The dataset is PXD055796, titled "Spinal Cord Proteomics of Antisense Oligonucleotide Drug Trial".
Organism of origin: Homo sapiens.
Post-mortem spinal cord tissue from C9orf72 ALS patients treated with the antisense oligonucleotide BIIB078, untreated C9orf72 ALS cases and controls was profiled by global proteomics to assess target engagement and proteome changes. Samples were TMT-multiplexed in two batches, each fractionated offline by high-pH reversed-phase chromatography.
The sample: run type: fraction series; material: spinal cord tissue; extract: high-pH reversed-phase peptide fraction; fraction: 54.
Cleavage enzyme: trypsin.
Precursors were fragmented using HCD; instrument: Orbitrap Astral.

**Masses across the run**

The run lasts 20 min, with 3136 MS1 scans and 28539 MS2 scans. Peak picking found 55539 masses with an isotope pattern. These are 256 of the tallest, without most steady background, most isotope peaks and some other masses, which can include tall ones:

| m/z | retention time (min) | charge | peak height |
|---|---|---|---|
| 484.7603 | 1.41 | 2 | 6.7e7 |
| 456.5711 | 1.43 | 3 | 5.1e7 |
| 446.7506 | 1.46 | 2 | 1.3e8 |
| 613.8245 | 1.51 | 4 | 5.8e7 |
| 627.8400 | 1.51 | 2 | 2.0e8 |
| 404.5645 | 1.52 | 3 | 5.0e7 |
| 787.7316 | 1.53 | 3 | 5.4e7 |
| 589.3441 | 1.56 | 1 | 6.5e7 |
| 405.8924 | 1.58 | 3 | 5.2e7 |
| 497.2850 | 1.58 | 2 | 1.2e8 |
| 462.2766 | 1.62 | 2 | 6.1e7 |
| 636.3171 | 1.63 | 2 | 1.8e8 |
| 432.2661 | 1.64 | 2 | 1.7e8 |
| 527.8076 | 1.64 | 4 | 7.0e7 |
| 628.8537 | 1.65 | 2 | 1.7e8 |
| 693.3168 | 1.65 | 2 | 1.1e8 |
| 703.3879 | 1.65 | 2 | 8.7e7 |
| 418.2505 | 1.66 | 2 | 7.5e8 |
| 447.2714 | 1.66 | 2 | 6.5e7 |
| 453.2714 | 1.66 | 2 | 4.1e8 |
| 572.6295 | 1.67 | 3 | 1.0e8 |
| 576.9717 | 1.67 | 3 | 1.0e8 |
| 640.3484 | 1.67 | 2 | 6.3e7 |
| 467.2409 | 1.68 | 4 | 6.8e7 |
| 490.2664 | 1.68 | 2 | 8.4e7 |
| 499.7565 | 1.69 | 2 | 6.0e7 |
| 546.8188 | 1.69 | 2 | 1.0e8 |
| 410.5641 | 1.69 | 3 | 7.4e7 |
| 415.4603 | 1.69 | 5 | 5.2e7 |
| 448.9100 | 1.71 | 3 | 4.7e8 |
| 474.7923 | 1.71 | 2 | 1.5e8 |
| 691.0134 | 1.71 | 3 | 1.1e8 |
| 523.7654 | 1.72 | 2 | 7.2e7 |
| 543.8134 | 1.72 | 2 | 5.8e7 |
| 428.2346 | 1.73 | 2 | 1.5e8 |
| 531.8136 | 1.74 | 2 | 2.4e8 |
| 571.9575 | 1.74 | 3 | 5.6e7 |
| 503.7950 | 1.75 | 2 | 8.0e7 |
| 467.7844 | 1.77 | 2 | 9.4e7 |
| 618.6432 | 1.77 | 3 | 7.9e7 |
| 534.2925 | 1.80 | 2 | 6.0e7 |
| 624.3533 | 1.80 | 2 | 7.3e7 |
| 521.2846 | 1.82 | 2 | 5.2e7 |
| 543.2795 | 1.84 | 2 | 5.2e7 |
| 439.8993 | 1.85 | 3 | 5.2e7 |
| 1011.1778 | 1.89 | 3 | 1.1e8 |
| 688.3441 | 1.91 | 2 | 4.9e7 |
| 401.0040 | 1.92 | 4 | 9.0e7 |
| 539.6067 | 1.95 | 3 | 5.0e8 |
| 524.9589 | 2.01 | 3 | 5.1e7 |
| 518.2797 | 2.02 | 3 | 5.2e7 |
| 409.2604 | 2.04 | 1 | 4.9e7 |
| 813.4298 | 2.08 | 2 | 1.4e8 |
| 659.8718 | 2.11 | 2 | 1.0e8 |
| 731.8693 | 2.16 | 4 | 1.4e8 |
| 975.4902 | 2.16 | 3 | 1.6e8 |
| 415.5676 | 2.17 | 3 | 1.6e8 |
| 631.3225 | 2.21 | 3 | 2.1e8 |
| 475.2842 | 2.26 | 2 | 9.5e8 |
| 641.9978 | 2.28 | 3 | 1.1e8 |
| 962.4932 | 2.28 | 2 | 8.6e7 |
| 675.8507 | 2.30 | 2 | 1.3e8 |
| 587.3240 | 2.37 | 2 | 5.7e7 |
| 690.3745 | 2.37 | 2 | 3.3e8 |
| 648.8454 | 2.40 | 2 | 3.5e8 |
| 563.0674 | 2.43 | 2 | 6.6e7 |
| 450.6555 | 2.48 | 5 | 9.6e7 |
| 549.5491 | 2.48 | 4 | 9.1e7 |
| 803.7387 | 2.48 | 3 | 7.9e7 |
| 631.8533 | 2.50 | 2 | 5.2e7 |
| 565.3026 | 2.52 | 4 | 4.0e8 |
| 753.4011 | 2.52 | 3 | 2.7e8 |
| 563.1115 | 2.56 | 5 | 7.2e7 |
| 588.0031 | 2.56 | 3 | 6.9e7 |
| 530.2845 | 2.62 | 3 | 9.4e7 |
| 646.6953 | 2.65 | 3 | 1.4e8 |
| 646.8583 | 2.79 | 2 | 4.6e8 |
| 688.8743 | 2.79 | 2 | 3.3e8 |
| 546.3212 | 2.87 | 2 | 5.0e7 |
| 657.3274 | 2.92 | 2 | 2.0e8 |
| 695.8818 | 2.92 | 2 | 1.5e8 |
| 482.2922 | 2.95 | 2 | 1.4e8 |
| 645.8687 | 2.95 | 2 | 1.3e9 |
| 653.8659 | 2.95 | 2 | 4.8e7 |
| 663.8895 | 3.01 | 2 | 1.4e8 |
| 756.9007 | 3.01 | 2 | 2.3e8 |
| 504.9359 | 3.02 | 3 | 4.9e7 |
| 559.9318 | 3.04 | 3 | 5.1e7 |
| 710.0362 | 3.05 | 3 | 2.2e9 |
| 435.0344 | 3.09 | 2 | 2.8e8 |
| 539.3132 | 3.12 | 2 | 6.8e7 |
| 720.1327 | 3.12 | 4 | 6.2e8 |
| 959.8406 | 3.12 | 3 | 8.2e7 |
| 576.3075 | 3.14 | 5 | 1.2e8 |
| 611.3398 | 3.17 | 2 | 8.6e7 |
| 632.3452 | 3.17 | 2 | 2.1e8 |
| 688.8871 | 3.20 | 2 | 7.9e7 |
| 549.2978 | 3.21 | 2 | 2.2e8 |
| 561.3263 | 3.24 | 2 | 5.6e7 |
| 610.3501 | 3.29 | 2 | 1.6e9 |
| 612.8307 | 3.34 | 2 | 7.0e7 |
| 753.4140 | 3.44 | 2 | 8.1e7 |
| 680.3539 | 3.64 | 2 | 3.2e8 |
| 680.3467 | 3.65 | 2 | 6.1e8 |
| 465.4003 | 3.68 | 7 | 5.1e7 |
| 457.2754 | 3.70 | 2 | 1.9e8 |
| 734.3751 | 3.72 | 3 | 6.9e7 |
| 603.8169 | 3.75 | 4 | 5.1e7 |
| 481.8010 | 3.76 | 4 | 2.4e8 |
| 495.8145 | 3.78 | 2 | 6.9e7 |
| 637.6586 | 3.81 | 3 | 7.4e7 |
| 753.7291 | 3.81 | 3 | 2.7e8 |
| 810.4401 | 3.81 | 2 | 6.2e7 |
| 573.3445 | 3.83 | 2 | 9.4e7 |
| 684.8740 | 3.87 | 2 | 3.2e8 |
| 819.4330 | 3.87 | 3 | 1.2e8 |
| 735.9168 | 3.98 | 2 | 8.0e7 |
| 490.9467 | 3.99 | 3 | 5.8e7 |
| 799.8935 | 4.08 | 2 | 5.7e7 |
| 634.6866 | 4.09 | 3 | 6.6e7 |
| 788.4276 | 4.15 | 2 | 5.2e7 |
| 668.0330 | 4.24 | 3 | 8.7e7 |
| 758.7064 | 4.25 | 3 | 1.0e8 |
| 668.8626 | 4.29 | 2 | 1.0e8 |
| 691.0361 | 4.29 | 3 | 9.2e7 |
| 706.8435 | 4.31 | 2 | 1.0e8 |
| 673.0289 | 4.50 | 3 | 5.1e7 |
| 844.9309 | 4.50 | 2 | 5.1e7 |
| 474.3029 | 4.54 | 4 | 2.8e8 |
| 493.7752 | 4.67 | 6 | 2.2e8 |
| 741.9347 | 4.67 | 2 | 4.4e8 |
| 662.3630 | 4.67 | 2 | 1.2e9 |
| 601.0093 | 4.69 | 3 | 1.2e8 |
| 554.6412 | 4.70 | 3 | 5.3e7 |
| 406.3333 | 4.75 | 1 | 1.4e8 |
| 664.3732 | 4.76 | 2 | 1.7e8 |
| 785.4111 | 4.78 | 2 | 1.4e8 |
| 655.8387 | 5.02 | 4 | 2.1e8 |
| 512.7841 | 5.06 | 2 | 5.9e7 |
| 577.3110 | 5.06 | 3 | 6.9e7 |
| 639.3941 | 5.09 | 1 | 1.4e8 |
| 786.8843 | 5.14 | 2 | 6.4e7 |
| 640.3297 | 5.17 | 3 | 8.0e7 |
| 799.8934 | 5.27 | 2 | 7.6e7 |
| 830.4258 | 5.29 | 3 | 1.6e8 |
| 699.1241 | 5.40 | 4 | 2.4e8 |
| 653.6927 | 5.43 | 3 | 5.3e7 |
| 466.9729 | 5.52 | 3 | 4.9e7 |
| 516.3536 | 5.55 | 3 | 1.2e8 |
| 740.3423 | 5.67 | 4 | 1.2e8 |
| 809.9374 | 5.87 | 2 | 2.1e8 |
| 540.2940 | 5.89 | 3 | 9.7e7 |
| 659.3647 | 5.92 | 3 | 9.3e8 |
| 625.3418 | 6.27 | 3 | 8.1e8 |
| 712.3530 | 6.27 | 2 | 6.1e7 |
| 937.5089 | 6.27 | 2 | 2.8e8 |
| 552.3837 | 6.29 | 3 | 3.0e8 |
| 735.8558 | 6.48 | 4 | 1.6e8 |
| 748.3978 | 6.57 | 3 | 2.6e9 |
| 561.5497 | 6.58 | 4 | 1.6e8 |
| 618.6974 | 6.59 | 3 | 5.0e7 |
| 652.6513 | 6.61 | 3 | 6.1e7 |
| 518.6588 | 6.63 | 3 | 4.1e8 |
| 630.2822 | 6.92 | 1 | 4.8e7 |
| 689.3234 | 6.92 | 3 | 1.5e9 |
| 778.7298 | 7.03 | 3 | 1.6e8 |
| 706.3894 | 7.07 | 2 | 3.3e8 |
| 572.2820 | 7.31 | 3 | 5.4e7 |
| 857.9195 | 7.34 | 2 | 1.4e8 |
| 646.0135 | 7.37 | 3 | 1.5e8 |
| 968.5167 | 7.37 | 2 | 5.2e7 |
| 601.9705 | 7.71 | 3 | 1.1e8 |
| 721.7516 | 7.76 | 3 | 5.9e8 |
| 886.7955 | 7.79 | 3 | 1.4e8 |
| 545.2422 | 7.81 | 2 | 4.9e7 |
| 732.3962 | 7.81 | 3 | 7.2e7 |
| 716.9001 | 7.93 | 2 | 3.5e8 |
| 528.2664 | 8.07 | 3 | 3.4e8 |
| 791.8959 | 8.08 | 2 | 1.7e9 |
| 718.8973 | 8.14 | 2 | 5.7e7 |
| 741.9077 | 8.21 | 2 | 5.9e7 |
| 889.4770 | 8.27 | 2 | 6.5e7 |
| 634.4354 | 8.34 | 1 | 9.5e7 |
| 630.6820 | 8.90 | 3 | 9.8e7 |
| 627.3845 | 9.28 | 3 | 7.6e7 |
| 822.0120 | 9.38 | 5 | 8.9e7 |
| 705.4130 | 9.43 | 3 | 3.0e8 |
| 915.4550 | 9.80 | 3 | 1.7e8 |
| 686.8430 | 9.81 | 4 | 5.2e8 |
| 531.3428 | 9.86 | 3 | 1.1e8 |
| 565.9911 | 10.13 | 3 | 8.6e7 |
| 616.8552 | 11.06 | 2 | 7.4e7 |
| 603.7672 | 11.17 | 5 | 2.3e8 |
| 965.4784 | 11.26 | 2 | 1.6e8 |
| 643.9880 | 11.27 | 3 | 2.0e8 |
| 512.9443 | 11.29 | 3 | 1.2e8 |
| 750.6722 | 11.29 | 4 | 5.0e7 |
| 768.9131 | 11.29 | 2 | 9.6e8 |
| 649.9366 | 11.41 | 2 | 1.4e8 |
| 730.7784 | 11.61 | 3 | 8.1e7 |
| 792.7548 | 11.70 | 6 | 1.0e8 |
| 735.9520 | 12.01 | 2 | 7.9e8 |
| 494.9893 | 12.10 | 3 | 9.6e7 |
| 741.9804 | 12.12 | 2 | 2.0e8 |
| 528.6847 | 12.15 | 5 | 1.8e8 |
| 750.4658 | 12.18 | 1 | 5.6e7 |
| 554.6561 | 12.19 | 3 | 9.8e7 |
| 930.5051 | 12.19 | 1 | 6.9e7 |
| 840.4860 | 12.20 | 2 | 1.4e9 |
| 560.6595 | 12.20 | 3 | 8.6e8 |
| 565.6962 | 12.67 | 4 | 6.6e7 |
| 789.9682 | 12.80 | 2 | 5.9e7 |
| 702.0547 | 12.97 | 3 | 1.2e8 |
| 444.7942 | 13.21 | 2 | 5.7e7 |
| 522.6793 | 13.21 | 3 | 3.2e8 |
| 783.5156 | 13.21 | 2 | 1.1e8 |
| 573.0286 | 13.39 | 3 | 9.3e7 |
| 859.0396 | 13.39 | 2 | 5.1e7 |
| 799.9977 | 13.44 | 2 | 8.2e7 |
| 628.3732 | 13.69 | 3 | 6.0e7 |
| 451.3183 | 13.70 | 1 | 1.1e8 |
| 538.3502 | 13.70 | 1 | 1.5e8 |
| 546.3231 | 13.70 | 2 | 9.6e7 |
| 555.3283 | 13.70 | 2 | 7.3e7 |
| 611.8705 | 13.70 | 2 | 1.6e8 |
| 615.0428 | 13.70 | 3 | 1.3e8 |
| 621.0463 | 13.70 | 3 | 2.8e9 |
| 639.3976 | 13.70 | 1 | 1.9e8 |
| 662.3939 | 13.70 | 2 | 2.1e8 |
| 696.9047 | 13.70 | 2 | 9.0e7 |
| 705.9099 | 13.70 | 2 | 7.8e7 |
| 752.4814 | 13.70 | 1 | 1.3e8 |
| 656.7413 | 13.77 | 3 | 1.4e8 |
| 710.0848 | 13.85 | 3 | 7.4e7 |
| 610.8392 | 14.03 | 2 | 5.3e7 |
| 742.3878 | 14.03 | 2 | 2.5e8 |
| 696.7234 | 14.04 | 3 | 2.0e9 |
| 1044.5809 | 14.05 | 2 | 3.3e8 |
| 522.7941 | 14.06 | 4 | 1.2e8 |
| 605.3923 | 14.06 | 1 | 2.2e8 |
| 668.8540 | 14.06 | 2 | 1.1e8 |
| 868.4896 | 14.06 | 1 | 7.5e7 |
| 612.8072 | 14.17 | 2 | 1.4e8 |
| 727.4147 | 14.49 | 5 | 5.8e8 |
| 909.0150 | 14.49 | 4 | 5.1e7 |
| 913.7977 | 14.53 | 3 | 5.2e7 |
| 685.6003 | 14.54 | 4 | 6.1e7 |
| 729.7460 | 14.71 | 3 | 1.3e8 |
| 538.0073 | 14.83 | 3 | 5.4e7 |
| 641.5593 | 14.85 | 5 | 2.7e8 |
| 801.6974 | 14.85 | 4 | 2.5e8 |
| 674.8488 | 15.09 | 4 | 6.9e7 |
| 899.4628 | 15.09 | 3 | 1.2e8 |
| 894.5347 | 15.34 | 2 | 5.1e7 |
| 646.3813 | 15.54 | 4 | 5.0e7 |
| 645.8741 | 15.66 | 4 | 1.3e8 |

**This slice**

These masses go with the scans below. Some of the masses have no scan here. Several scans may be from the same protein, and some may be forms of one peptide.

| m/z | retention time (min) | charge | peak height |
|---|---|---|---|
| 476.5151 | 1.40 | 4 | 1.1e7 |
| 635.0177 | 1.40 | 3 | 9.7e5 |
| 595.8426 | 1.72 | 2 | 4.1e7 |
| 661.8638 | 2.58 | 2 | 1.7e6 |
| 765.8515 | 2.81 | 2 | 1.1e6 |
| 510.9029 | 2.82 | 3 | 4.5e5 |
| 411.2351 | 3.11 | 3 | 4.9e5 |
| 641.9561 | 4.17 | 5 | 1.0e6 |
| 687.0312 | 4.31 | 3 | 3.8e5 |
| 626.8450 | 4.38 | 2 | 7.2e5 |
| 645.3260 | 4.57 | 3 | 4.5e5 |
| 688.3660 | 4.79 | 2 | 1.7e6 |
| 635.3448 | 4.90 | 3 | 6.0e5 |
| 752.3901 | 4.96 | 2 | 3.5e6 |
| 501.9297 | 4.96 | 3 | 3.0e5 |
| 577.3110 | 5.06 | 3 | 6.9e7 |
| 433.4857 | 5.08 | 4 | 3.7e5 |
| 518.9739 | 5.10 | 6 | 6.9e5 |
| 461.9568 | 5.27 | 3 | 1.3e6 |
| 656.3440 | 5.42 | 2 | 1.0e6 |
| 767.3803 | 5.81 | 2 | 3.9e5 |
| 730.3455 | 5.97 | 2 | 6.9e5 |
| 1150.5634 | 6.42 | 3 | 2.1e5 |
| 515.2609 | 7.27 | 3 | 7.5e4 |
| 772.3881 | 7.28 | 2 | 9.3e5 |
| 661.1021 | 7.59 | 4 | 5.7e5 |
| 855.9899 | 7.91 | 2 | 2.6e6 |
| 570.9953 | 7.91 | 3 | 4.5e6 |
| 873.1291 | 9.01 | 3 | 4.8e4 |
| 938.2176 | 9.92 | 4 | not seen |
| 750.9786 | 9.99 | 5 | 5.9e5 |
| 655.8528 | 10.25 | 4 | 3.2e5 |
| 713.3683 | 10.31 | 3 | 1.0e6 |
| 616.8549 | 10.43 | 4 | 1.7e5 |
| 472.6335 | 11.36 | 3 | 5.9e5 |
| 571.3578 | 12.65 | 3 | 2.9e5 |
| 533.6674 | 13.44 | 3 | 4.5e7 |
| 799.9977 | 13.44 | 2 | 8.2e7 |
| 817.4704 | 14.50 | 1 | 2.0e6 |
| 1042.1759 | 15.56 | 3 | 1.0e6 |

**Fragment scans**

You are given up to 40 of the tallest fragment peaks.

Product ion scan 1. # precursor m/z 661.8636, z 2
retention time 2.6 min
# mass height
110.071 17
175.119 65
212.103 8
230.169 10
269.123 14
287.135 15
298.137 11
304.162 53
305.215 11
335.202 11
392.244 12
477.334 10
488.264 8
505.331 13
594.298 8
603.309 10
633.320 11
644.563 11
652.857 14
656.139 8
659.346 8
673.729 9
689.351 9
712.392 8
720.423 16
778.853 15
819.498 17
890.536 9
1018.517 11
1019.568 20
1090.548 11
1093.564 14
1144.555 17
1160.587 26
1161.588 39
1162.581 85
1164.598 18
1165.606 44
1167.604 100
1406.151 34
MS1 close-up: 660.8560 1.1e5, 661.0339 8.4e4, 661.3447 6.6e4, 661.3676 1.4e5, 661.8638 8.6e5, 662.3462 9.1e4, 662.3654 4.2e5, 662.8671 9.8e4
Assigned peaks:
y1 +R	175.119
y2 +E	304.162
y5 +VAE	603.309
b1 +(tmtpro)-S	392.244
b2 +L	505.331
b4 +QS	720.423
b5 +V	819.498
b6 +A	890.536
b7 +E	1019.568
y2-NH3	287.135
a2	477.334
precursor-H2O 2+	652.857
cleaved tag	305.215
Assignment: (tmtpro)-SLQSVAEER
Est. probability: 99%

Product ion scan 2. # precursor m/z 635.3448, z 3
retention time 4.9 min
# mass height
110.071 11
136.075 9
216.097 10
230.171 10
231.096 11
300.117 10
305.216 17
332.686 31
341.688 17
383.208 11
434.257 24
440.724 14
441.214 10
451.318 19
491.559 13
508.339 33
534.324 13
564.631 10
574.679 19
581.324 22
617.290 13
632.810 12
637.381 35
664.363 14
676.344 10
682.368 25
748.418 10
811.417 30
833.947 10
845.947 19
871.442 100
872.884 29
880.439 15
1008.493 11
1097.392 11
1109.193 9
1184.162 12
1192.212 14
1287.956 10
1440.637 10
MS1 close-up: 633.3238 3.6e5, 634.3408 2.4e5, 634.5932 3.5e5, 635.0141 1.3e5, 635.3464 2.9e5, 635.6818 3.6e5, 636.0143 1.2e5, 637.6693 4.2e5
Assigned peaks:
y1 +K(tmtpro)	451.318
y2 +G	508.339
y3 +E	637.381
b1 +(tmtpro)-E	434.257
b2 +F	581.324
b3 +T	682.368
b4 +E	811.417
y4-NH3	748.418
b3-H2O	664.363
b5-H2O	880.439
b6-H2O	1008.493
cleaved tag	305.216
Assignment: (tmtpro)-EFTESQLQEGK(tmtpro)
Est. probability: 99%

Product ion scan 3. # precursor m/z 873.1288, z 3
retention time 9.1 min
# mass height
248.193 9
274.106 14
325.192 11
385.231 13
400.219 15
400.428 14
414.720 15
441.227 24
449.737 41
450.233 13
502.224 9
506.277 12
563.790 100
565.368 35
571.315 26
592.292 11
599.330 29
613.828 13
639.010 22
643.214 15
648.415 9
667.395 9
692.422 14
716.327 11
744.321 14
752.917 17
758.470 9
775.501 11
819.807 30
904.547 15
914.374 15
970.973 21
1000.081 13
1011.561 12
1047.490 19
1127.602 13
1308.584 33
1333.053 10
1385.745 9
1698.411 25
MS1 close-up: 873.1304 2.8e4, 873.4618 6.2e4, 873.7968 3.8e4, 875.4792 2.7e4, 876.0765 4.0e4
Assigned peaks:
y2 +NK(tmtpro)	565.368
y4 +PI	775.501
y5 +E	904.547
b2 +(tmtpro)-EH	571.315
b5 2+ +QQA	449.737
b6 +L	1011.561
b6 2+	506.277
b7 2+ +D	563.790
y4-NH3	758.470
b5-NH3 2+	441.227
Assignment: (tmtpro)-EHQQALDVLDMEEPINK(tmtpro)
Est. probability: 90%

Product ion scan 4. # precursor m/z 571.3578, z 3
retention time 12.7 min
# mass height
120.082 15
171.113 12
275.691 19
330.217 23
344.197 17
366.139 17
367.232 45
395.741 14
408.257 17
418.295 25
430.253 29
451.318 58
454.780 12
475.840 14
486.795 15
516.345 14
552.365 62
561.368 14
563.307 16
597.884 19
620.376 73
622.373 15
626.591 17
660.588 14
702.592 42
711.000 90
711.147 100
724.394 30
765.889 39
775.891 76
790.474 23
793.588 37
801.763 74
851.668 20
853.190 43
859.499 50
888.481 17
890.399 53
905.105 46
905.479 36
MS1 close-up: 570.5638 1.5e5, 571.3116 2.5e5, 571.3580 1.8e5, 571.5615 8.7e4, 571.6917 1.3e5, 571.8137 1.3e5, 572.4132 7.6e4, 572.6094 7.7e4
Assigned peaks:
y1 +K(tmtpro)	451.318
y2 +T	552.365
b1 +(tmtpro)-L	418.295
b3 +MA	620.376
b5 +LG	790.474
b6-H2O	859.499
Assignment: (tmtpro)-LMALGSLAVTK(tmtpro)
Est. probability: 99%

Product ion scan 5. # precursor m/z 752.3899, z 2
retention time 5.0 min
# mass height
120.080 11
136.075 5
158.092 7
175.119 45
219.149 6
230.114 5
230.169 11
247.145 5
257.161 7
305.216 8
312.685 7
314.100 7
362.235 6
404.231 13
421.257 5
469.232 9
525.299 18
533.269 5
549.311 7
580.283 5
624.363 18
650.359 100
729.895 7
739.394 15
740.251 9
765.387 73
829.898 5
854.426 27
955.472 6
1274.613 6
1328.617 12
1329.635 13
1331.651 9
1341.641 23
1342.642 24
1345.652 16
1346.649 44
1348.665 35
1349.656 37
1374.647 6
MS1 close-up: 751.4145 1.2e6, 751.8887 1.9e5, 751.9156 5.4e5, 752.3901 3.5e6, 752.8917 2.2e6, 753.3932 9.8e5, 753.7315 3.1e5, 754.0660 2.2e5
Assigned peaks:
y1 +R	175.119
y3 +FV	421.257
y4 +Q	549.311
y5 +T	650.359
y6 +D	765.387
b1 +(tmtpro)-G	362.235
b2 +Y	525.299
b3 +V	624.363
b4 +D	739.394
b5 +D	854.426
b6 +T	955.472
y1-NH3	158.092
y2-NH3	257.161
y3-NH3	404.231
int(FV-CO)	219.149
int(TQ)	230.114
int(FV)	247.145
imm(F)	120.080
imm(Y)	136.075
cleaved tag	305.216
Assignment: (tmtpro)-GYVDDTQFVR
Est. probability: 99%

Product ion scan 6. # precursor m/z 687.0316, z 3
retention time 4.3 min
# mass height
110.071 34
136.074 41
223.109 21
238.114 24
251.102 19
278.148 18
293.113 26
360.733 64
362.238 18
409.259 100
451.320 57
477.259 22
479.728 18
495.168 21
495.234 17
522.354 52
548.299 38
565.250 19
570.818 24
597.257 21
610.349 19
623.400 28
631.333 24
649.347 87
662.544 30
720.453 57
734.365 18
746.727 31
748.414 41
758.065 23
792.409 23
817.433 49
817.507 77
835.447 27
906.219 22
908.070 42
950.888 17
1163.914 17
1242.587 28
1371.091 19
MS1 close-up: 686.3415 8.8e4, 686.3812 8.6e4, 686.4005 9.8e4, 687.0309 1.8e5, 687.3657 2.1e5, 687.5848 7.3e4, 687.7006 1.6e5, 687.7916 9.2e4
Assigned peaks:
y1 +K(tmtpro)	451.320
y2 +A	522.354
y3 +T	623.400
y4 +P	720.453
y4 2+	360.733
y5 +P	817.507
y5 2+	409.259
b1 +(tmtpro)-G	362.238
b2 +D	477.259
b3 +A	548.299
b4 +T	649.347
b5 +V	748.414
b6 +S	835.447
b9 +YED	1242.587
b4-H2O	631.333
b6-H2O	817.433
int(SY-CO)	223.109
int(SY)	251.102
int(YE)	293.113
int(SYED)	495.168
imm(Y)	136.074
Assignment: (tmtpro)-GDATVSYEDPPTAK(tmtpro)
Est. probability: 99%

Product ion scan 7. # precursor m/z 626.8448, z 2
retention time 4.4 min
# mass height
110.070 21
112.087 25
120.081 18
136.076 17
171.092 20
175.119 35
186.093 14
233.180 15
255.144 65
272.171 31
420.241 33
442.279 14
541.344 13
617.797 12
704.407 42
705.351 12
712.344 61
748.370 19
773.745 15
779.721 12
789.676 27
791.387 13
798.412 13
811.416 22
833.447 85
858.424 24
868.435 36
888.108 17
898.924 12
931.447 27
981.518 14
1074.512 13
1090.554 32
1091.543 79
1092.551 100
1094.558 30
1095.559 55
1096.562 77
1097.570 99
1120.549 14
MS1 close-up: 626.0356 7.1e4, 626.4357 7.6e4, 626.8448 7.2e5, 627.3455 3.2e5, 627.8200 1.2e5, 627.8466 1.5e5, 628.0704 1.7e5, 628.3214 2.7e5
Assigned peaks:
y1 +R	175.119
y2 +P	272.171
y4 +GL	442.279
y5 +V	541.344
y6 +Y	704.407
y7 +E	833.447
b1 +(tmtpro)-D	420.241
b3 +EY	712.344
b4 +V	811.416
b5 +G	868.435
b6 +L	981.518
y2-NH3	255.144
imm(R-NH3)	112.087
imm(Y)	136.076
Assignment: (tmtpro)-DEYVGLPR
Est. probability: 99%

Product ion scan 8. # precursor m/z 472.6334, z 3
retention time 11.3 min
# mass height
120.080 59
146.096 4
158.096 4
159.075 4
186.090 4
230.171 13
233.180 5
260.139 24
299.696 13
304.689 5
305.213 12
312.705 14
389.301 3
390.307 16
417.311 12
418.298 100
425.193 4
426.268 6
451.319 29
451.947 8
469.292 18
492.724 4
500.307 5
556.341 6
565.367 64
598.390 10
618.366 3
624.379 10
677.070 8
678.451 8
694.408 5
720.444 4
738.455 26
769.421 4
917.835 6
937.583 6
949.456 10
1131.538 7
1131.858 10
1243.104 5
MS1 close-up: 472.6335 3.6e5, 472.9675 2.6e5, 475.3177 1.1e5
Assigned peaks:
y1 +K(tmtpro)	451.319
y2 +F	598.390
y2 2+	299.696
y4 +GT(-h2o)	738.455
y5 2+ +I	426.268
b1 +(tmtpro)-I	418.298
b2 +F	565.367
b3 +I	678.451
y4-H2O	720.444
a1	390.307
imm(F)	120.080
cleaved tag	305.213
Assignment: (tmtpro)-IFIGT(-h2o)FK(tmtpro)
Est. probability: 90%

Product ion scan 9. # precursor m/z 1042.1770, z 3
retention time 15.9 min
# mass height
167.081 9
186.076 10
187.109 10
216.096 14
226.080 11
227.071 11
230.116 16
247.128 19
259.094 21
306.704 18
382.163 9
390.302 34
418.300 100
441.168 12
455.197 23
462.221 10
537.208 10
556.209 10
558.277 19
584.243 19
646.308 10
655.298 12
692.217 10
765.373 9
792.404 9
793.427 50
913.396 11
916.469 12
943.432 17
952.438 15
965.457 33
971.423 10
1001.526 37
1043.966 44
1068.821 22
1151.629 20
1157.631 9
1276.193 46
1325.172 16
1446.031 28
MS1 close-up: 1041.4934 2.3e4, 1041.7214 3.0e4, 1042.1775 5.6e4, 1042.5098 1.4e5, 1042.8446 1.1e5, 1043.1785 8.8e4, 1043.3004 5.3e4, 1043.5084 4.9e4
Assigned peaks: no assignments
Assignment: unassigned

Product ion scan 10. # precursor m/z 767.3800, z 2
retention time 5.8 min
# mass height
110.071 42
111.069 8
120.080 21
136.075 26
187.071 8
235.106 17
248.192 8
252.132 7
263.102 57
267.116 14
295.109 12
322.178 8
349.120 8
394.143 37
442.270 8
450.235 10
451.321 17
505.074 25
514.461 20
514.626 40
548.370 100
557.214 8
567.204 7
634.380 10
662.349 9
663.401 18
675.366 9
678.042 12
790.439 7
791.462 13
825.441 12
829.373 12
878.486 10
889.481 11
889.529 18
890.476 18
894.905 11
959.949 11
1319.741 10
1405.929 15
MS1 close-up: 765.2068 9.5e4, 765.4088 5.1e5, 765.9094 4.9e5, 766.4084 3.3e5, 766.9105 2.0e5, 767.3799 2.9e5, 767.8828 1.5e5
Assigned peaks:
y1 +K(tmtpro)	451.321
y2 +P	548.370
y3 +D	663.401
y4 +Q	791.462
y5 +S	878.486
b2 +DF	263.102
b3 +M	394.143
b4 +Y	557.214
a2	235.106
int(MY-CO)	267.116
int(MY)	295.109
imm(F)	120.080
imm(Y)	136.075
Assignment: DFMYVSQDPK(tmtpro)
Est. probability: 99%

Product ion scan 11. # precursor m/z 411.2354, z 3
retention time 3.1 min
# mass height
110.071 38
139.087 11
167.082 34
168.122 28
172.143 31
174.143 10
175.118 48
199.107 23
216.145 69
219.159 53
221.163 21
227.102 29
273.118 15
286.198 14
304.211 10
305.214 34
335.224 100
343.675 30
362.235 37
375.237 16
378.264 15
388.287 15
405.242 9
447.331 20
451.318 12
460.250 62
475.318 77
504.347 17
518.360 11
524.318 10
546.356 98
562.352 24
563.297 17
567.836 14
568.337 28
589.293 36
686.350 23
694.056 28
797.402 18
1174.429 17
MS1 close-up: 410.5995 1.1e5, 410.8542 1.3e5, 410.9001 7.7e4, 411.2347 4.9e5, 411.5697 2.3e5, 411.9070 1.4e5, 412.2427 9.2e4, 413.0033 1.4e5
Assigned peaks:
y1 +R	175.118
y4 +VAD	460.250
y5 +E	589.293
y6 +P	686.350
y6 2+	343.675
b1 +(tmtpro)-G	362.235
b2 +L	475.318
b3 +A	546.356
y2-NH3	273.118
a3	518.360
cleaved tag	305.214
Assignment: (tmtpro)-GLAPEVADR
Est. probability: 99%

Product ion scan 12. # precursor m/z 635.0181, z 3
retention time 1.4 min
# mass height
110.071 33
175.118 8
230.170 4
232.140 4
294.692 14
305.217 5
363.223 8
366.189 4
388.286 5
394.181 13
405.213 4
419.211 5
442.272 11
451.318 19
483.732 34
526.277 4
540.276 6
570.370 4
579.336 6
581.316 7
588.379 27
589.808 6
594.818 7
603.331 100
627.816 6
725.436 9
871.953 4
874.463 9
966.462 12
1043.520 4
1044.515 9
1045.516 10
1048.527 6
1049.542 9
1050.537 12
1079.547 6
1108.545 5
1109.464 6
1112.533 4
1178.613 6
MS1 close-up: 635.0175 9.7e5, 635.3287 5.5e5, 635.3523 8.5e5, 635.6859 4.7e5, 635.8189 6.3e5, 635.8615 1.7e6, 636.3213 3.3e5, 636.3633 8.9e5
Assigned peaks:
y1 +K(tmtpro)	451.318
y2 +H	588.379
y2 2+	294.692
y3 +H	725.436
y3 2+	363.223
b1 +(tmtpro)-H	442.272
b2 +H	579.336
b4 2+ +EE	419.211
b5 +E	966.462
b5 2+	483.732
b6 +I	1079.547
b6 2+	540.276
b7 +V	1178.613
b7 2+	589.808
y2-H2O	570.370
imm(H)	110.071
cleaved tag	305.217
Assignment: (tmtpro)-HHEEEIVHHK(tmtpro)
Est. probability: 99%

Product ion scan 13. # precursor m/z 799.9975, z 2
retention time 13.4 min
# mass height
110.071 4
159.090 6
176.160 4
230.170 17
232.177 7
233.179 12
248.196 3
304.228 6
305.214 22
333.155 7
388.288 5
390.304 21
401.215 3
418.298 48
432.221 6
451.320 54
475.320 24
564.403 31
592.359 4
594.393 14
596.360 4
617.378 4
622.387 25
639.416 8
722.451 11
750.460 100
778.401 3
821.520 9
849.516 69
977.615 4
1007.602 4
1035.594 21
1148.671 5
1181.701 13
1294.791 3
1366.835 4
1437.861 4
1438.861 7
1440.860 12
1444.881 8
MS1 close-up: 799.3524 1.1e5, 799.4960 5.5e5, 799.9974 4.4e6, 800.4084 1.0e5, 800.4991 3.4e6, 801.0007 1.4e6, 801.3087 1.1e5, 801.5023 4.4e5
Assigned peaks:
y1 +K(tmtpro)	451.320
y2 +L	564.403
y5 +QVW	977.615
y7 +GF	1181.701
b1 +(tmtpro)-L	418.298
b2 +G	475.320
b3 +F	622.387
b5 +QV	849.516
b6 +W	1035.594
b7 +L	1148.671
a1	390.304
a3	594.393
a5	821.520
a6	1007.602
int(GFQ)	333.155
int(GFQV)	432.221
imm(W)	159.090
cleaved tag	305.214
Assignment: (tmtpro)-LGFQVWLK(tmtpro)
Est. probability: 99%

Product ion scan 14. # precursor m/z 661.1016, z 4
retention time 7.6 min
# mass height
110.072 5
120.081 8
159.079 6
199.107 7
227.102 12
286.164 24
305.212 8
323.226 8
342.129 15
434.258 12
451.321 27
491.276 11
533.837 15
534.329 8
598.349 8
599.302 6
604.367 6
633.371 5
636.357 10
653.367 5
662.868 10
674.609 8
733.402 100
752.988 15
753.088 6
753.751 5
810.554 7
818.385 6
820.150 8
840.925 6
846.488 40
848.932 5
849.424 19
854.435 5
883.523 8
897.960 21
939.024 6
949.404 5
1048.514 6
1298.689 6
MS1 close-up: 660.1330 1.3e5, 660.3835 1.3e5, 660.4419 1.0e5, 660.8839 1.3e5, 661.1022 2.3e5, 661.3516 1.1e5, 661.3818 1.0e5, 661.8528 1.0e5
Assigned peaks: no assignments
Assignment: no peptide assigned

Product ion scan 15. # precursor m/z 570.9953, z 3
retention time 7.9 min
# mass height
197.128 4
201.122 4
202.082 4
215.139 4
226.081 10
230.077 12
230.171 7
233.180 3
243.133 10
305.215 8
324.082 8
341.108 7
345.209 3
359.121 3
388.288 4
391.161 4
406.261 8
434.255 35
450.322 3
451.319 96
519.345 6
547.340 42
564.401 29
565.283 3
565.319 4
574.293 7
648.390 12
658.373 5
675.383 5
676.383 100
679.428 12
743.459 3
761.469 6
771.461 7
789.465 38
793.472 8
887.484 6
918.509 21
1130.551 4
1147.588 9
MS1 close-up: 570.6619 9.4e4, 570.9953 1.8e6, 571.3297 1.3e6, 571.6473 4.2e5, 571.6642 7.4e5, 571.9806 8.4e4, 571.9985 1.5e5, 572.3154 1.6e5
Assigned peaks:
y1 +K(tmtpro)	451.319
y2 +L	564.401
y3 +D	679.428
y4 +N	793.472
b1 +(tmtpro)-E	434.255
b2 +I	547.340
b3 +E	676.383
b4 +L	789.465
b5 +E	918.509
b7 +ND	1147.588
b3-H2O	658.373
b4-H2O	771.461
b7-NH3	1130.551
a1	406.261
a2	519.345
a3	648.390
a4	761.469
precursor-NH3 3+	565.319
int(ND-CO)	202.082
int(IE-CO)	215.139
int(ND)	230.077
int(IE)	243.133
int(END-H2O)	341.108
int(END)	359.121
cleaved tag	305.215
Assignment: (tmtpro)-EIELENDLK(tmtpro)
Est. probability: 99%

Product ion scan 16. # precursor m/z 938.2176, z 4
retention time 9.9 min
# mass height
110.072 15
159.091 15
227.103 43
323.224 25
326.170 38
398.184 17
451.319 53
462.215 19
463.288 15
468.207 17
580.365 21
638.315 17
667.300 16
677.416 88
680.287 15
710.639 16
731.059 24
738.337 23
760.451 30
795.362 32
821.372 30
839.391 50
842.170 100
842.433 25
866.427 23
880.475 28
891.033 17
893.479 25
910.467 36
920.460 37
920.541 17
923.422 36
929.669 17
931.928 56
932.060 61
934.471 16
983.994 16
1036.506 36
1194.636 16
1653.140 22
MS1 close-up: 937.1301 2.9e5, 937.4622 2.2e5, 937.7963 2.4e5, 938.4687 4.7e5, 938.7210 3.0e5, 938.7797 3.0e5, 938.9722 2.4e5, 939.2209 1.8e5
Assigned peaks:
y1 +K(tmtpro)	451.319
y2 +E	580.365
y3 +P	677.416
b3 +(tmtpro)-SC(cam)D	667.300
b5 +GA	795.362
b7 +AG	923.422
b8 +L	1036.506
int(PEV)	326.170
int(PPGSE)	468.207
Assignment: (tmtpro)-SC(cam)DGAAGLPEVPAESSSSPPGSEVASLTQPEK(tmtpro)
Est. probability: 60%
Could also be: another sequence or form 40%

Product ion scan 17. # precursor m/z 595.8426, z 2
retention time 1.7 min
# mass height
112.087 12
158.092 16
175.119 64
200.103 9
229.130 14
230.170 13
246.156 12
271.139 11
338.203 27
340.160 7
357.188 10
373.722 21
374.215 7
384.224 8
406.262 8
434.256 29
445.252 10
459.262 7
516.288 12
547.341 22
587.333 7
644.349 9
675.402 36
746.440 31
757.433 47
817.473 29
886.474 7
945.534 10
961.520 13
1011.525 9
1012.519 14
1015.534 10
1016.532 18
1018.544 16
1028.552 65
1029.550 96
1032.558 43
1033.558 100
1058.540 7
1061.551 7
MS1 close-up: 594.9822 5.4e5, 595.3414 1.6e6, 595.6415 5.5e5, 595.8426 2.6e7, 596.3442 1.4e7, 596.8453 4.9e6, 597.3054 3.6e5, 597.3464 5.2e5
Assigned peaks:
y1 +R	175.119
y2 +A	246.156
y3 +Q	374.215
y4 +A	445.252
y5 +A	516.288
y6 +Q	644.349
y7 +L	757.433
b1 +(tmtpro)-E	434.256
b2 +L	547.341
b3 +Q	675.402
b4 +A	746.440
b5 +A	817.473
b6 +Q	945.534
y1-NH3	158.092
y2-NH3	229.130
y3-NH3	357.188
a1	406.262
precursor-NH3 2+	587.333
int(QA)	200.103
int(QAA)	271.139
int(LQAA)	384.224
imm(R-NH3)	112.087
Assignment: (tmtpro)-ELQAAQAR
Est. probability: 99%

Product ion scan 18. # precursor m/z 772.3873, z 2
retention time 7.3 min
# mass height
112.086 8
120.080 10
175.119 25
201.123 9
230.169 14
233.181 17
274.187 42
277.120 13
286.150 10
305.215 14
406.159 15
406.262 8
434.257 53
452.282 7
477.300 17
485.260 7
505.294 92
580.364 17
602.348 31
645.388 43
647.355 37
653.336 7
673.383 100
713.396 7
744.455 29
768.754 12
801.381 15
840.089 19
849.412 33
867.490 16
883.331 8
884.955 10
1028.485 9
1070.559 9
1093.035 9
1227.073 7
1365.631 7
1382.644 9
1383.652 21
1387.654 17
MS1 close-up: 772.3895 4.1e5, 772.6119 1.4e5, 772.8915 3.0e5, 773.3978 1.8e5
Assigned peaks:
y1 +R	175.119
y2 +V	274.187
y5 +MLE	647.355
y7 +SD	849.412
b1 +(tmtpro)-F	452.282
imm(R-NH3)	112.086
imm(F)	120.080
cleaved tag	305.215
Assignment: (tmtpro)-FQDSDMLEVR
Est. probability: 99%

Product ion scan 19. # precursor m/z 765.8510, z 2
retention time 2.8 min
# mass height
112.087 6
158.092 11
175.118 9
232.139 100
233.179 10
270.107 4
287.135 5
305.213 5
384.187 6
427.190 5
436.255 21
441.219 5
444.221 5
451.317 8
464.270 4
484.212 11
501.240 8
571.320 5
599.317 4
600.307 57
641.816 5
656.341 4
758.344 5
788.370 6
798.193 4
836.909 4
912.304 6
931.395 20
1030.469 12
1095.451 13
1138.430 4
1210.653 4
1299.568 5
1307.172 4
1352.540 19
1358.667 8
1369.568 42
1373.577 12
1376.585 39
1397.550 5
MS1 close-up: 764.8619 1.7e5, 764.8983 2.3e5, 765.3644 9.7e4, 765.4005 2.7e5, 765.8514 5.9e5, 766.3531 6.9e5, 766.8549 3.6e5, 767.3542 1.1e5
Assigned peaks:
y1 +R	175.118
y2 +G	232.139
y4 +PD	444.221
y5 +G	501.240
y6 +V	600.307
y10	1095.451
b1 +(tmtpro)-M	436.255
b2 +Y	599.317
b3 +G	656.341
b5 +C(cam)D	931.395
b6 +V	1030.469
b9 +GPD	1299.568
y1-NH3	158.092
y4-NH3	427.190
y5-NH3	484.212
a2	571.320
int(GPD)	270.107
imm(R-NH3)	112.087
cleaved tag	305.213
Assignment: (tmtpro)-MYGC(cam)DVGPDGR
Est. probability: 99%

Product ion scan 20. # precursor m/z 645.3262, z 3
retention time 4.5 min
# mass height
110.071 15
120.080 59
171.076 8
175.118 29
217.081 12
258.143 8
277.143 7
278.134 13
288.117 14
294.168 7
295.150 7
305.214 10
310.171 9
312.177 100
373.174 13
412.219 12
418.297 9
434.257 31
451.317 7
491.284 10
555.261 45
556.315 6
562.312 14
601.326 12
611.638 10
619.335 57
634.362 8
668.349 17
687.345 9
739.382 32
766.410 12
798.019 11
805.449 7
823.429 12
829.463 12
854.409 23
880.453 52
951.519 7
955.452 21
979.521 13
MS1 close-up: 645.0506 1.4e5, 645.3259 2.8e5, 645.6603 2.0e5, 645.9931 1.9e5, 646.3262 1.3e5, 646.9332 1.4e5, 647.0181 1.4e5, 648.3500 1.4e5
Assigned peaks:
y1 +R	175.118
y2 +H	312.177
y5 +GAD	555.261
y5 2+	278.134
y6 +I	668.349
y7 +A	739.382
y8 +D	854.409
y9 +T	955.452
b1 +(tmtpro)-E	434.257
b2 +Q	562.312
b3 +G	619.335
b4 +F	766.410
b5 +G	823.429
b6 +G	880.453
b7 +V	979.521
y2-H2O	294.168
y2-NH3	295.150
b3-H2O	601.326
a7	951.519
int(TD)	217.081
int(GVT)	258.143
int(TDA)	288.117
int(GVTD)	373.174
imm(H)	110.071
imm(F)	120.080
cleaved tag	305.214
Assignment: (tmtpro)-EQGFGGVTDAIGADHR
Est. probability: 99%

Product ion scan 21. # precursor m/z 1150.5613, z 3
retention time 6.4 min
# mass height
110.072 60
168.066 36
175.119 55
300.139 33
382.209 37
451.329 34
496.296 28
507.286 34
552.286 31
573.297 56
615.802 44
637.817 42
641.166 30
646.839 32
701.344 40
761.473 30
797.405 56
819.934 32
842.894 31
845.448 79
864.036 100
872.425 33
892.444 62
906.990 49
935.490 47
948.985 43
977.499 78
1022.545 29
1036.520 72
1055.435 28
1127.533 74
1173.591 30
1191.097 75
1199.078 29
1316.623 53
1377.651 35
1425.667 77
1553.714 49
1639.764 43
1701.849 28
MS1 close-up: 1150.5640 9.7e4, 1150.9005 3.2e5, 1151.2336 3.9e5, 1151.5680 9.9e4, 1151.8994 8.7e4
Assigned peaks:
y1 +R	175.119
y7	845.448
y12	1425.667
y13 +Q	1553.714
b6	935.490
b7 +T	1036.520
b8 +H	1173.591
b9 2+ +T	637.817
b14 2+	892.444
b15 2+ +L	948.985
y21-NH3 2+	1199.078
int(QPGV)	382.209
imm(H)	110.072
Assignment: (tmtpro)-FEGEPATHTQPGVQLQSNTYDLQESNVR
Est. probability: 90%

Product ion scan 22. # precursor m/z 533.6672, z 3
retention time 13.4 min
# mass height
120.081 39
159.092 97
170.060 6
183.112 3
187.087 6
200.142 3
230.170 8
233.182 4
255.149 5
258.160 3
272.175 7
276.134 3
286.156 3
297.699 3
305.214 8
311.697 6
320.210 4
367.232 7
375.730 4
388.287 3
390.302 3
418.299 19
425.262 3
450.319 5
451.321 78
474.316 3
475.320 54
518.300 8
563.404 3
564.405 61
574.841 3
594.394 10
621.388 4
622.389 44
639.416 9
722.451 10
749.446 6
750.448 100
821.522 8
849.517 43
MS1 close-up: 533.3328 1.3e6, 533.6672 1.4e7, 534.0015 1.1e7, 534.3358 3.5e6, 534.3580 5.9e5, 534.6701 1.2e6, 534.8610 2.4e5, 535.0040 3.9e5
Same neutral mass as scan 13, in a different charge state and at about the same time. Shared peaks include that scan's b1, b2, b3, b5, y1 and y2.
Assigned peaks:
y1 +K(tmtpro)	451.321
y2 +L	564.405
b1 +(tmtpro)-L	418.299
b2 +G	475.320
b3 +F	622.389
b4 +Q	750.448
b5 +V	849.517
y3-NH3 2+	367.232
a1	390.302
a3	594.394
a4	722.451
a5	821.522
int(VW-CO)	258.160
int(FQ)	276.134
int(VW)	286.156
imm(F)	120.081
imm(W)	159.092
cleaved tag	305.214
Assignment: (tmtpro)-LGFQVWLK(tmtpro)
Est. probability: 99%

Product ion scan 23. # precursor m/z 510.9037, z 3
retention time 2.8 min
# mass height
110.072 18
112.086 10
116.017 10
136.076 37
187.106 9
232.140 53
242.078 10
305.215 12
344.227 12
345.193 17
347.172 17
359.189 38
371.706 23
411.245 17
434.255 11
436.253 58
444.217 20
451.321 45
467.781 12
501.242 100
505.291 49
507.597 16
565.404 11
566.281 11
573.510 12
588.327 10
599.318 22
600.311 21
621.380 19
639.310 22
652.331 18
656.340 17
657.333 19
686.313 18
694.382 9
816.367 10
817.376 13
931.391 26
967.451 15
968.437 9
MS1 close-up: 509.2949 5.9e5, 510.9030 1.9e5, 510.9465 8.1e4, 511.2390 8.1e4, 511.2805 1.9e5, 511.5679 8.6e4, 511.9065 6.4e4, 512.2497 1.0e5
Same neutral mass as scan 19, at another charge and at about the same time. Recurring here: that scan's b1, b2, b3, b5, y2, y4, y5 and y6.
Assigned peaks:
y2 +GR	232.140
y3 +D	347.172
y4 +P	444.217
y5 +G	501.242
y6 +V	600.311
b1 +(tmtpro)-M	436.253
b2 +Y	599.318
b3 +G	656.340
b4 +C(cam)	816.367
b5 +D	931.391
imm(R-NH3)	112.086
imm(Y)	136.076
cleaved tag	305.215
Assignment: (tmtpro)-MYGC(cam)DVGPDGR
Est. probability: 99%

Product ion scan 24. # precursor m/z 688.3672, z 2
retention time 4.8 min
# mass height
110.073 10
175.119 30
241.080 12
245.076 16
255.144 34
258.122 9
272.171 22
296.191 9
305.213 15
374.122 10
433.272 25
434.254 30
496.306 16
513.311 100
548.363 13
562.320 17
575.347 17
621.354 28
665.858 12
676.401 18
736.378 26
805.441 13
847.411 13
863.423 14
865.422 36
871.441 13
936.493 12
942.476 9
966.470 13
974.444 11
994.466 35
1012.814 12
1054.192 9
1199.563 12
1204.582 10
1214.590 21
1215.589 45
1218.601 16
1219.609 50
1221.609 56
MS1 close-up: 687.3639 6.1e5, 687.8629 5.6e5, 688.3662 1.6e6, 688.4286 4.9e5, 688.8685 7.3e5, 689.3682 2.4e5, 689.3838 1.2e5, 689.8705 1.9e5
Assigned peaks:
y1 +R	175.119
y2 +P	272.171
y4 +QL	513.311
y7 +QWD	942.476
b1 +(tmtpro)-E	434.254
b2 +Q	562.320
b4 +WD	863.423
y2-NH3	255.144
b5-NH3	974.444
cleaved tag	305.213
Assignment: (tmtpro)-EQWDQLPR
Est. probability: 99%

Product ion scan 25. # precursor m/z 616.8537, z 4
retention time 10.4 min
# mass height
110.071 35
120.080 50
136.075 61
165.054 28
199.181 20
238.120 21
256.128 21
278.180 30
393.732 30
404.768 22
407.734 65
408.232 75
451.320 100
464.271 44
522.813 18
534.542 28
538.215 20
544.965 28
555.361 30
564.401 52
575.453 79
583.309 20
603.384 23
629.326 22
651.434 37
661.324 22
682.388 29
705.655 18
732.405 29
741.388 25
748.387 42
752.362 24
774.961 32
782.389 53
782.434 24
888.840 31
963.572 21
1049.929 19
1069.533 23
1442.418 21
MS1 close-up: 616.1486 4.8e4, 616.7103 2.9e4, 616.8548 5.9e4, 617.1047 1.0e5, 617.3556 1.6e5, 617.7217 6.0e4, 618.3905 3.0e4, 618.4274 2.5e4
Assigned peaks:
y1 +K(tmtpro)	451.320
y2 +L	564.401
y3 +S	651.434
b2 +(tmtpro)-IH	555.361
b2 2+	278.180
b4 2+ +VC(cam)	407.734
b5 2+ +L	464.271
int(PTG-H2O)	238.120
int(PTG)	256.128
imm(H)	110.071
imm(F)	120.080
imm(Y)	136.075
Assignment: (tmtpro)-IHVC(cam)LYFIAPTGHSLK(tmtpro)
Est. probability: 90%

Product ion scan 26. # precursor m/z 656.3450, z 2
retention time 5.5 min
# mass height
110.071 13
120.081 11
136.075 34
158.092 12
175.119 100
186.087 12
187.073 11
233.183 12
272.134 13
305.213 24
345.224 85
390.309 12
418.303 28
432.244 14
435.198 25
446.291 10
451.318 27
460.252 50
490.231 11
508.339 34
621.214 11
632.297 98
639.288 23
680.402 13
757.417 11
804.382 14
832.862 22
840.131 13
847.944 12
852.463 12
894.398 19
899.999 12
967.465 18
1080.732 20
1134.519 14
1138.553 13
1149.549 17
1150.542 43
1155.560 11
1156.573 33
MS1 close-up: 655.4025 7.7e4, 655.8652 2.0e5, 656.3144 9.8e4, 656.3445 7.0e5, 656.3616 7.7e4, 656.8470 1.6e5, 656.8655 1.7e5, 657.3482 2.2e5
Assigned peaks:
y1 +R	175.119
y3 +AV	345.224
y4 +D	460.252
y6 +GD	632.297
y8 +FD	894.398
b1 +(tmtpro)-I	418.303
b3 +FD	680.402
b6 +GDD	967.465
y1-NH3	158.092
a1	390.309
int(DA)	187.073
imm(F)	120.081
cleaved tag	305.213
Assignment: (tmtpro)-IFDGDDAVR
Est. probability: 98%

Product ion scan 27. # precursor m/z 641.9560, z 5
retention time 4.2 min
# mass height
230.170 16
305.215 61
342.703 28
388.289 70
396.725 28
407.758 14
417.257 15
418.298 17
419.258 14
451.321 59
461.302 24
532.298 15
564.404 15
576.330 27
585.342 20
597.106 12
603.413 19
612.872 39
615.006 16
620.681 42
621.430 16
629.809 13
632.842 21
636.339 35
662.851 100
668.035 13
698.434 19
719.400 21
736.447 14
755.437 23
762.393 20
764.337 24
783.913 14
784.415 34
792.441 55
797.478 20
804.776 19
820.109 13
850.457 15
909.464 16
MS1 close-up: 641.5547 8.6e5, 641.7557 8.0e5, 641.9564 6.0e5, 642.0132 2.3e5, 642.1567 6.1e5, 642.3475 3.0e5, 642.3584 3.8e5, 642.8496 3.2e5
Assigned peaks:
y1 +K(tmtpro)	451.321
y4 +PED	792.441
y4 2+	396.725
y5 2+ +K(tmtpro)	612.872
y8 2+ +DGI	755.437
b1 +(tmtpro)-N	419.258
b4 +DDD	764.337
b6 2+ +QK(tmtpro)	662.851
b7 2+ +I	719.400
b8 2+ +E	783.913
b13 3+	804.776
int(GIK(tmtpro))	603.413
cleaved tag	305.215
b8 2+ 13C	784.415
Assignment: (tmtpro)-NDDDQK(tmtpro)IEQDGIK(tmtpro)PEDK(tmtpro) via the M+2 peak
Est. probability: 99%

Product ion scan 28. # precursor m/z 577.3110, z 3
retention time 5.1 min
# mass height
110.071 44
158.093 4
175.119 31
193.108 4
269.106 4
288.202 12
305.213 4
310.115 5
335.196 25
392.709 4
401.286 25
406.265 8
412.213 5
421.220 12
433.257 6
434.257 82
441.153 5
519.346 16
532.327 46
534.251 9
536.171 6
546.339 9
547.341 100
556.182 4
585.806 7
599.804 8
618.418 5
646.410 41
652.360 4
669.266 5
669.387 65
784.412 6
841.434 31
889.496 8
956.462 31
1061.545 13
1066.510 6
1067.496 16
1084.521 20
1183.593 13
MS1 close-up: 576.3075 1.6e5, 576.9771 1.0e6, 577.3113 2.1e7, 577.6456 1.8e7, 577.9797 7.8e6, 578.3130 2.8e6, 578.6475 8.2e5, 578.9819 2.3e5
Assigned peaks:
y1 +R	175.119
y2 +I	288.202
y3 +I	401.286
y4 +M	532.327
y5 +H	669.387
y5 2+	335.196
y6 +D	784.412
y6 2+	392.709
y7 +G	841.434
y7 2+	421.220
y8 +D	956.462
y9 +Q	1084.521
y10 +V	1183.593
b1 +(tmtpro)-E	434.257
b2 +I	547.341
b3 +V	646.410
b5 +QD	889.496
b7 +GD	1061.545
b8 2+ +H	599.804
y1-NH3	158.093
y5-NH3	652.360
y7-H2O 2+	412.213
y9-H2O	1066.510
y9-NH3	1067.496
y9-NH3 2+	534.251
a1	406.265
a2	519.346
a3	618.418
int(HM)	269.106
int(GDH)	310.115
int(GDHM)	441.153
imm(H)	110.071
cleaved tag	305.213
Assignment: (tmtpro)-EIVQDGDHMIIR
Est. probability: 99%

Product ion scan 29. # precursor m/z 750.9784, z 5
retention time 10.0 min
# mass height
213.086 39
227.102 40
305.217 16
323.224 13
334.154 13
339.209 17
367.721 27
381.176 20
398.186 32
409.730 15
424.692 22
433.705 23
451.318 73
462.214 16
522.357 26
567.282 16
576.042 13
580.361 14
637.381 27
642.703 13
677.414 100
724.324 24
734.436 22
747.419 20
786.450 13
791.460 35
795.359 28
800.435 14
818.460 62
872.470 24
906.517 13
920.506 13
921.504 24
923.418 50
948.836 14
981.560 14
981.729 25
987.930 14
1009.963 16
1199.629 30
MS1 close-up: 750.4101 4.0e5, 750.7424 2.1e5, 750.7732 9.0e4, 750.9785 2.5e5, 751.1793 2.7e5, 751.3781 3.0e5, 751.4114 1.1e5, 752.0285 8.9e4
Assigned peaks:
y1 +K(tmtpro)	451.318
y2 +E	580.361
y3 +P	677.414
y3 2+	339.209
y5 +TQ	906.517
y14 2+	872.470
b4	724.324
b5 +A	795.359
b7 +AG	923.418
Assignment: (tmtpro)-SC(cam)DGAAGLPEVPAESSSSPPGSEVASLTQPEK(tmtpro) via the M+1 peak
Est. probability: 90%

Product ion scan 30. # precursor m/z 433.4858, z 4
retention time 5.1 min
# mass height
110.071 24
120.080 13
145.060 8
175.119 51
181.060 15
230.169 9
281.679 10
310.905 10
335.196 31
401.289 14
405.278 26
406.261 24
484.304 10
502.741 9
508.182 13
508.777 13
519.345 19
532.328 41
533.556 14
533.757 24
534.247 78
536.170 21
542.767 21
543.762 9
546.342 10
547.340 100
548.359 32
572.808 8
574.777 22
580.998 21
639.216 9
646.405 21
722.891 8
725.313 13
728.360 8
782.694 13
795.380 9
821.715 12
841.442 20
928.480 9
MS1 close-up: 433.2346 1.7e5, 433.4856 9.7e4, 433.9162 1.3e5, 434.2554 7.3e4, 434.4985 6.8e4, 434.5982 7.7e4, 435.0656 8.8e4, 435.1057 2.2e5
Assigned peaks:
y1 +R	175.119
y3 +II	401.289
y4 +M	532.328
y5 2+ +H	335.196
y7 +GD	841.442
y9 2+ +QD	542.767
b2 +(tmtpro)-EI	547.340
b3 +V	646.405
y9-H2O 2+	533.757
y9-NH3 2+	534.247
a1	406.261
a2	519.345
imm(H)	110.071
Assignment: (tmtpro)-EIVQDGDHMIIR via the M+1 peak
Est. probability: 99%

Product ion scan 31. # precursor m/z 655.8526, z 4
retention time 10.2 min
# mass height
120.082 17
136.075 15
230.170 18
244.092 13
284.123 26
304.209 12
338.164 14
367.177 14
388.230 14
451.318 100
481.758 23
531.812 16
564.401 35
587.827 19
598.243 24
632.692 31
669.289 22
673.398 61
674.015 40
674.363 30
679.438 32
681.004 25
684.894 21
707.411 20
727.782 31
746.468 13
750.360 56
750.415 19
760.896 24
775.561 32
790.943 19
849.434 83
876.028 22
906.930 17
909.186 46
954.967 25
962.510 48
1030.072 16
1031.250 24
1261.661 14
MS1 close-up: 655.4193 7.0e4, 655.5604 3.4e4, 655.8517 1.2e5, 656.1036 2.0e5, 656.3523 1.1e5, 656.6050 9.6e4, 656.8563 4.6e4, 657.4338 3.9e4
Assigned peaks:
y1 +K(tmtpro)	451.318
y2 +L	564.401
y3 +D	679.438
y10 2+	674.363
b5	750.360
b6 +V	849.434
b7 +L	962.510
int(PGE)	284.123
int(PGEAQD)	598.243
Assignment: (tmtpro)-GDDTGVLLPTPGEAQDADLK(tmtpro)
Est. probability: 90%

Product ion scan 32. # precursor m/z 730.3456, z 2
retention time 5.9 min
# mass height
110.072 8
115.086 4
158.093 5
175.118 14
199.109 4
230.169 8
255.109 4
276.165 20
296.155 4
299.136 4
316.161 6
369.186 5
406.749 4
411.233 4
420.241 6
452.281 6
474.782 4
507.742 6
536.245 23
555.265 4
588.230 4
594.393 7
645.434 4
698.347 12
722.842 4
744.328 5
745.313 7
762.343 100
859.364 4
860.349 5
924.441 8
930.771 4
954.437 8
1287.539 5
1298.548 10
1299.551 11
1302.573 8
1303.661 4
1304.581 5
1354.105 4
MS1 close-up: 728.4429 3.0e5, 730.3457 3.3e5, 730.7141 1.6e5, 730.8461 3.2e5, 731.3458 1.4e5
Assigned peaks:
y1 +R	175.118
y2 +T	276.165
y4 +ME	536.245
y6 +PE	762.343
b1 +(tmtpro)-F	452.281
b3 +MD	698.347
b5 +PE	924.441
y1-NH3	158.093
y6-H2O	744.328
y6-NH3	745.313
y7-H2O	859.364
y7-NH3	860.349
int(PEMET)	588.230
Assignment: (tmtpro)-FMDPEMETR
Est. probability: 99%

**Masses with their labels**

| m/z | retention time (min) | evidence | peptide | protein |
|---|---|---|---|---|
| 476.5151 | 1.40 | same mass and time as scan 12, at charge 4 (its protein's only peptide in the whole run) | (tmtpro)-HHEEEIVHHK(tmtpro) | ATP5IF1 (rests on one peptide) |
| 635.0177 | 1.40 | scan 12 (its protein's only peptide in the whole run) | (tmtpro)-HHEEEIVHHK(tmtpro) | ATP5IF1 (rests on one peptide) |
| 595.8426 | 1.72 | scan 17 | (tmtpro)-ELQAAQAR | KANK2 (or a close relative) |
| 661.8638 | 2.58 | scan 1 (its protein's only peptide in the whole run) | (tmtpro)-SLQSVAEER | RPL15 (rests on one peptide) |
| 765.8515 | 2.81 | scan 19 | (tmtpro)-MYGC(cam)DVGPDGR | HLA-B |
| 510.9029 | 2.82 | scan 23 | (tmtpro)-MYGC(cam)DVGPDGR | HLA-B |
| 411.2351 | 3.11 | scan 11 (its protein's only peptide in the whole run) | (tmtpro)-GLAPEVADR | HARS2 (or a close relative) (rests on one peptide) |
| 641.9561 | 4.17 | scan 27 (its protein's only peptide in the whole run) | (tmtpro)-NDDDQK(tmtpro)IEQDGIK(tmtpro)PEDK(tmtpro) via the M+2 peak | GAP43 (rests on one peptide) |
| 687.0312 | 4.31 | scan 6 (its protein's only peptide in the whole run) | (tmtpro)-GDATVSYEDPPTAK(tmtpro) | EWSR1 (rests on one peptide) |
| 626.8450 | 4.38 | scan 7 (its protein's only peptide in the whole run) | (tmtpro)-DEYVGLPR | GNPDA2 (or a close relative) (rests on one peptide) |
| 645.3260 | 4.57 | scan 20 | (tmtpro)-EQGFGGVTDAIGADHR | DHODH |
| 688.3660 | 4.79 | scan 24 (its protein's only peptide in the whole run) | (tmtpro)-EQWDQLPR | UBE4B (rests on one peptide) |
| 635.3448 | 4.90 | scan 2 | (tmtpro)-EFTESQLQEGK(tmtpro) | TAGLN |
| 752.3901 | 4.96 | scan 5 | (tmtpro)-GYVDDTQFVR | HLA-B (or a close relative) |
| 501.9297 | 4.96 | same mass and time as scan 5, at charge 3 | (tmtpro)-GYVDDTQFVR | HLA-B (or a close relative) |
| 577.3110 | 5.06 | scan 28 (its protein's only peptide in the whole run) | (tmtpro)-EIVQDGDHMIIR | RBP1 (rests on one peptide) |
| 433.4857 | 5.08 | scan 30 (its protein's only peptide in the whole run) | (tmtpro)-EIVQDGDHMIIR via the M+1 peak | RBP1 (rests on one peptide) |
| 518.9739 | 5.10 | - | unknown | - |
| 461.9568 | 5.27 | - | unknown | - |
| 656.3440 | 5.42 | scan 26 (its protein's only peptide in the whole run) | (tmtpro)-IFDGDDAVR | DGKQ (rests on one peptide) |
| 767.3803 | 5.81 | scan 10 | DFMYVSQDPK(tmtpro) | HADHB |
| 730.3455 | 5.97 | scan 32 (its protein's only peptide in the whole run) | (tmtpro)-FMDPEMETR | ADCY3 (rests on one peptide) |
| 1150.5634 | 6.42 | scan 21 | (tmtpro)-FEGEPATHTQPGVQLQSNTYDLQESNVR | SEPTIN6 |
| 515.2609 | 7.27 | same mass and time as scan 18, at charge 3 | (tmtpro)-FQDSDMLEVR | DHODH |
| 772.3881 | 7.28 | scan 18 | (tmtpro)-FQDSDMLEVR | DHODH |
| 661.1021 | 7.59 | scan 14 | unknown | - |
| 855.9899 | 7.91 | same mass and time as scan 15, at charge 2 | (tmtpro)-EIELENDLK(tmtpro) | TBCE |
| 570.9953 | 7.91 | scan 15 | (tmtpro)-EIELENDLK(tmtpro) | TBCE |
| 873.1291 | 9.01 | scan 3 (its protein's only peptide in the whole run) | (tmtpro)-EHQQALDVLDMEEPINK(tmtpro) | CDC16 (rests on one peptide) |
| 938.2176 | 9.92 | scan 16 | (tmtpro)-SC(cam)DGAAGLPEVPAESSSSPPGSEVASLTQPEK(tmtpro) (uncertain) | KANK2, if the peptide is right |
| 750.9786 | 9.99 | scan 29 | (tmtpro)-SC(cam)DGAAGLPEVPAESSSSPPGSEVASLTQPEK(tmtpro) via the M+1 peak | KANK2 |
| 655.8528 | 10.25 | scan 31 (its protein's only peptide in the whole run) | (tmtpro)-GDDTGVLLPTPGEAQDADLK(tmtpro) | FCGRT (rests on one peptide) |
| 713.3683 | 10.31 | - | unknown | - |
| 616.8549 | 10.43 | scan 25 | (tmtpro)-IHVC(cam)LYFIAPTGHSLK(tmtpro) | SEPTIN6 |
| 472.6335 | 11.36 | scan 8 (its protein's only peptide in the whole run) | (tmtpro)-IFIGT(-h2o)FK(tmtpro) | SNRPB (or a close relative) (rests on one peptide) |
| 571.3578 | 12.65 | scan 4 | (tmtpro)-LMALGSLAVTK(tmtpro) | TAGLN |
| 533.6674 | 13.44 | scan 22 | (tmtpro)-LGFQVWLK(tmtpro) | TAGLN |
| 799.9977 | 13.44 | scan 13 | (tmtpro)-LGFQVWLK(tmtpro) | TAGLN |
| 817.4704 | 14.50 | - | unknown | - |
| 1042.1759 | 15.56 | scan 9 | unknown | - |

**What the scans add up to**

- Scans 2, 4, 13 and 22: 3 peptides of Transgelin (TAGLN, Q01995). These scans cover residues 50-57, 130-140 and 162-172 of its 201 residues.
- Scans 5, 19 and 23: 2 peptides of HLA class I histocompatibility antigen, B alpha chain (HLA-B, P01889). These scans cover residues 50-59 and 122-132 of its 362 residues. 1 of the peptides could also come from a close relative.
- Scans 17 and 29: 2 peptides of KN motif and ankyrin repeat domain-containing protein 2 (KANK2, Q63ZY3). These scans cover residues 302-309 and 411-442 of its 851 residues. 1 of the peptides could also come from a close relative. Scan 16 may belong here too.
- Scans 18 and 20: 2 peptides of Dihydroorotate dehydrogenase (quinone), mitochondrial (DHODH, Q02127). These scans cover residues 72-81 and 379-394 of its 395 residues.
- Scans 21 and 25: 2 peptides of Septin-6 (SEPTIN6, Q14141). These scans cover residues 67-94 and 148-163 of its 434 residues.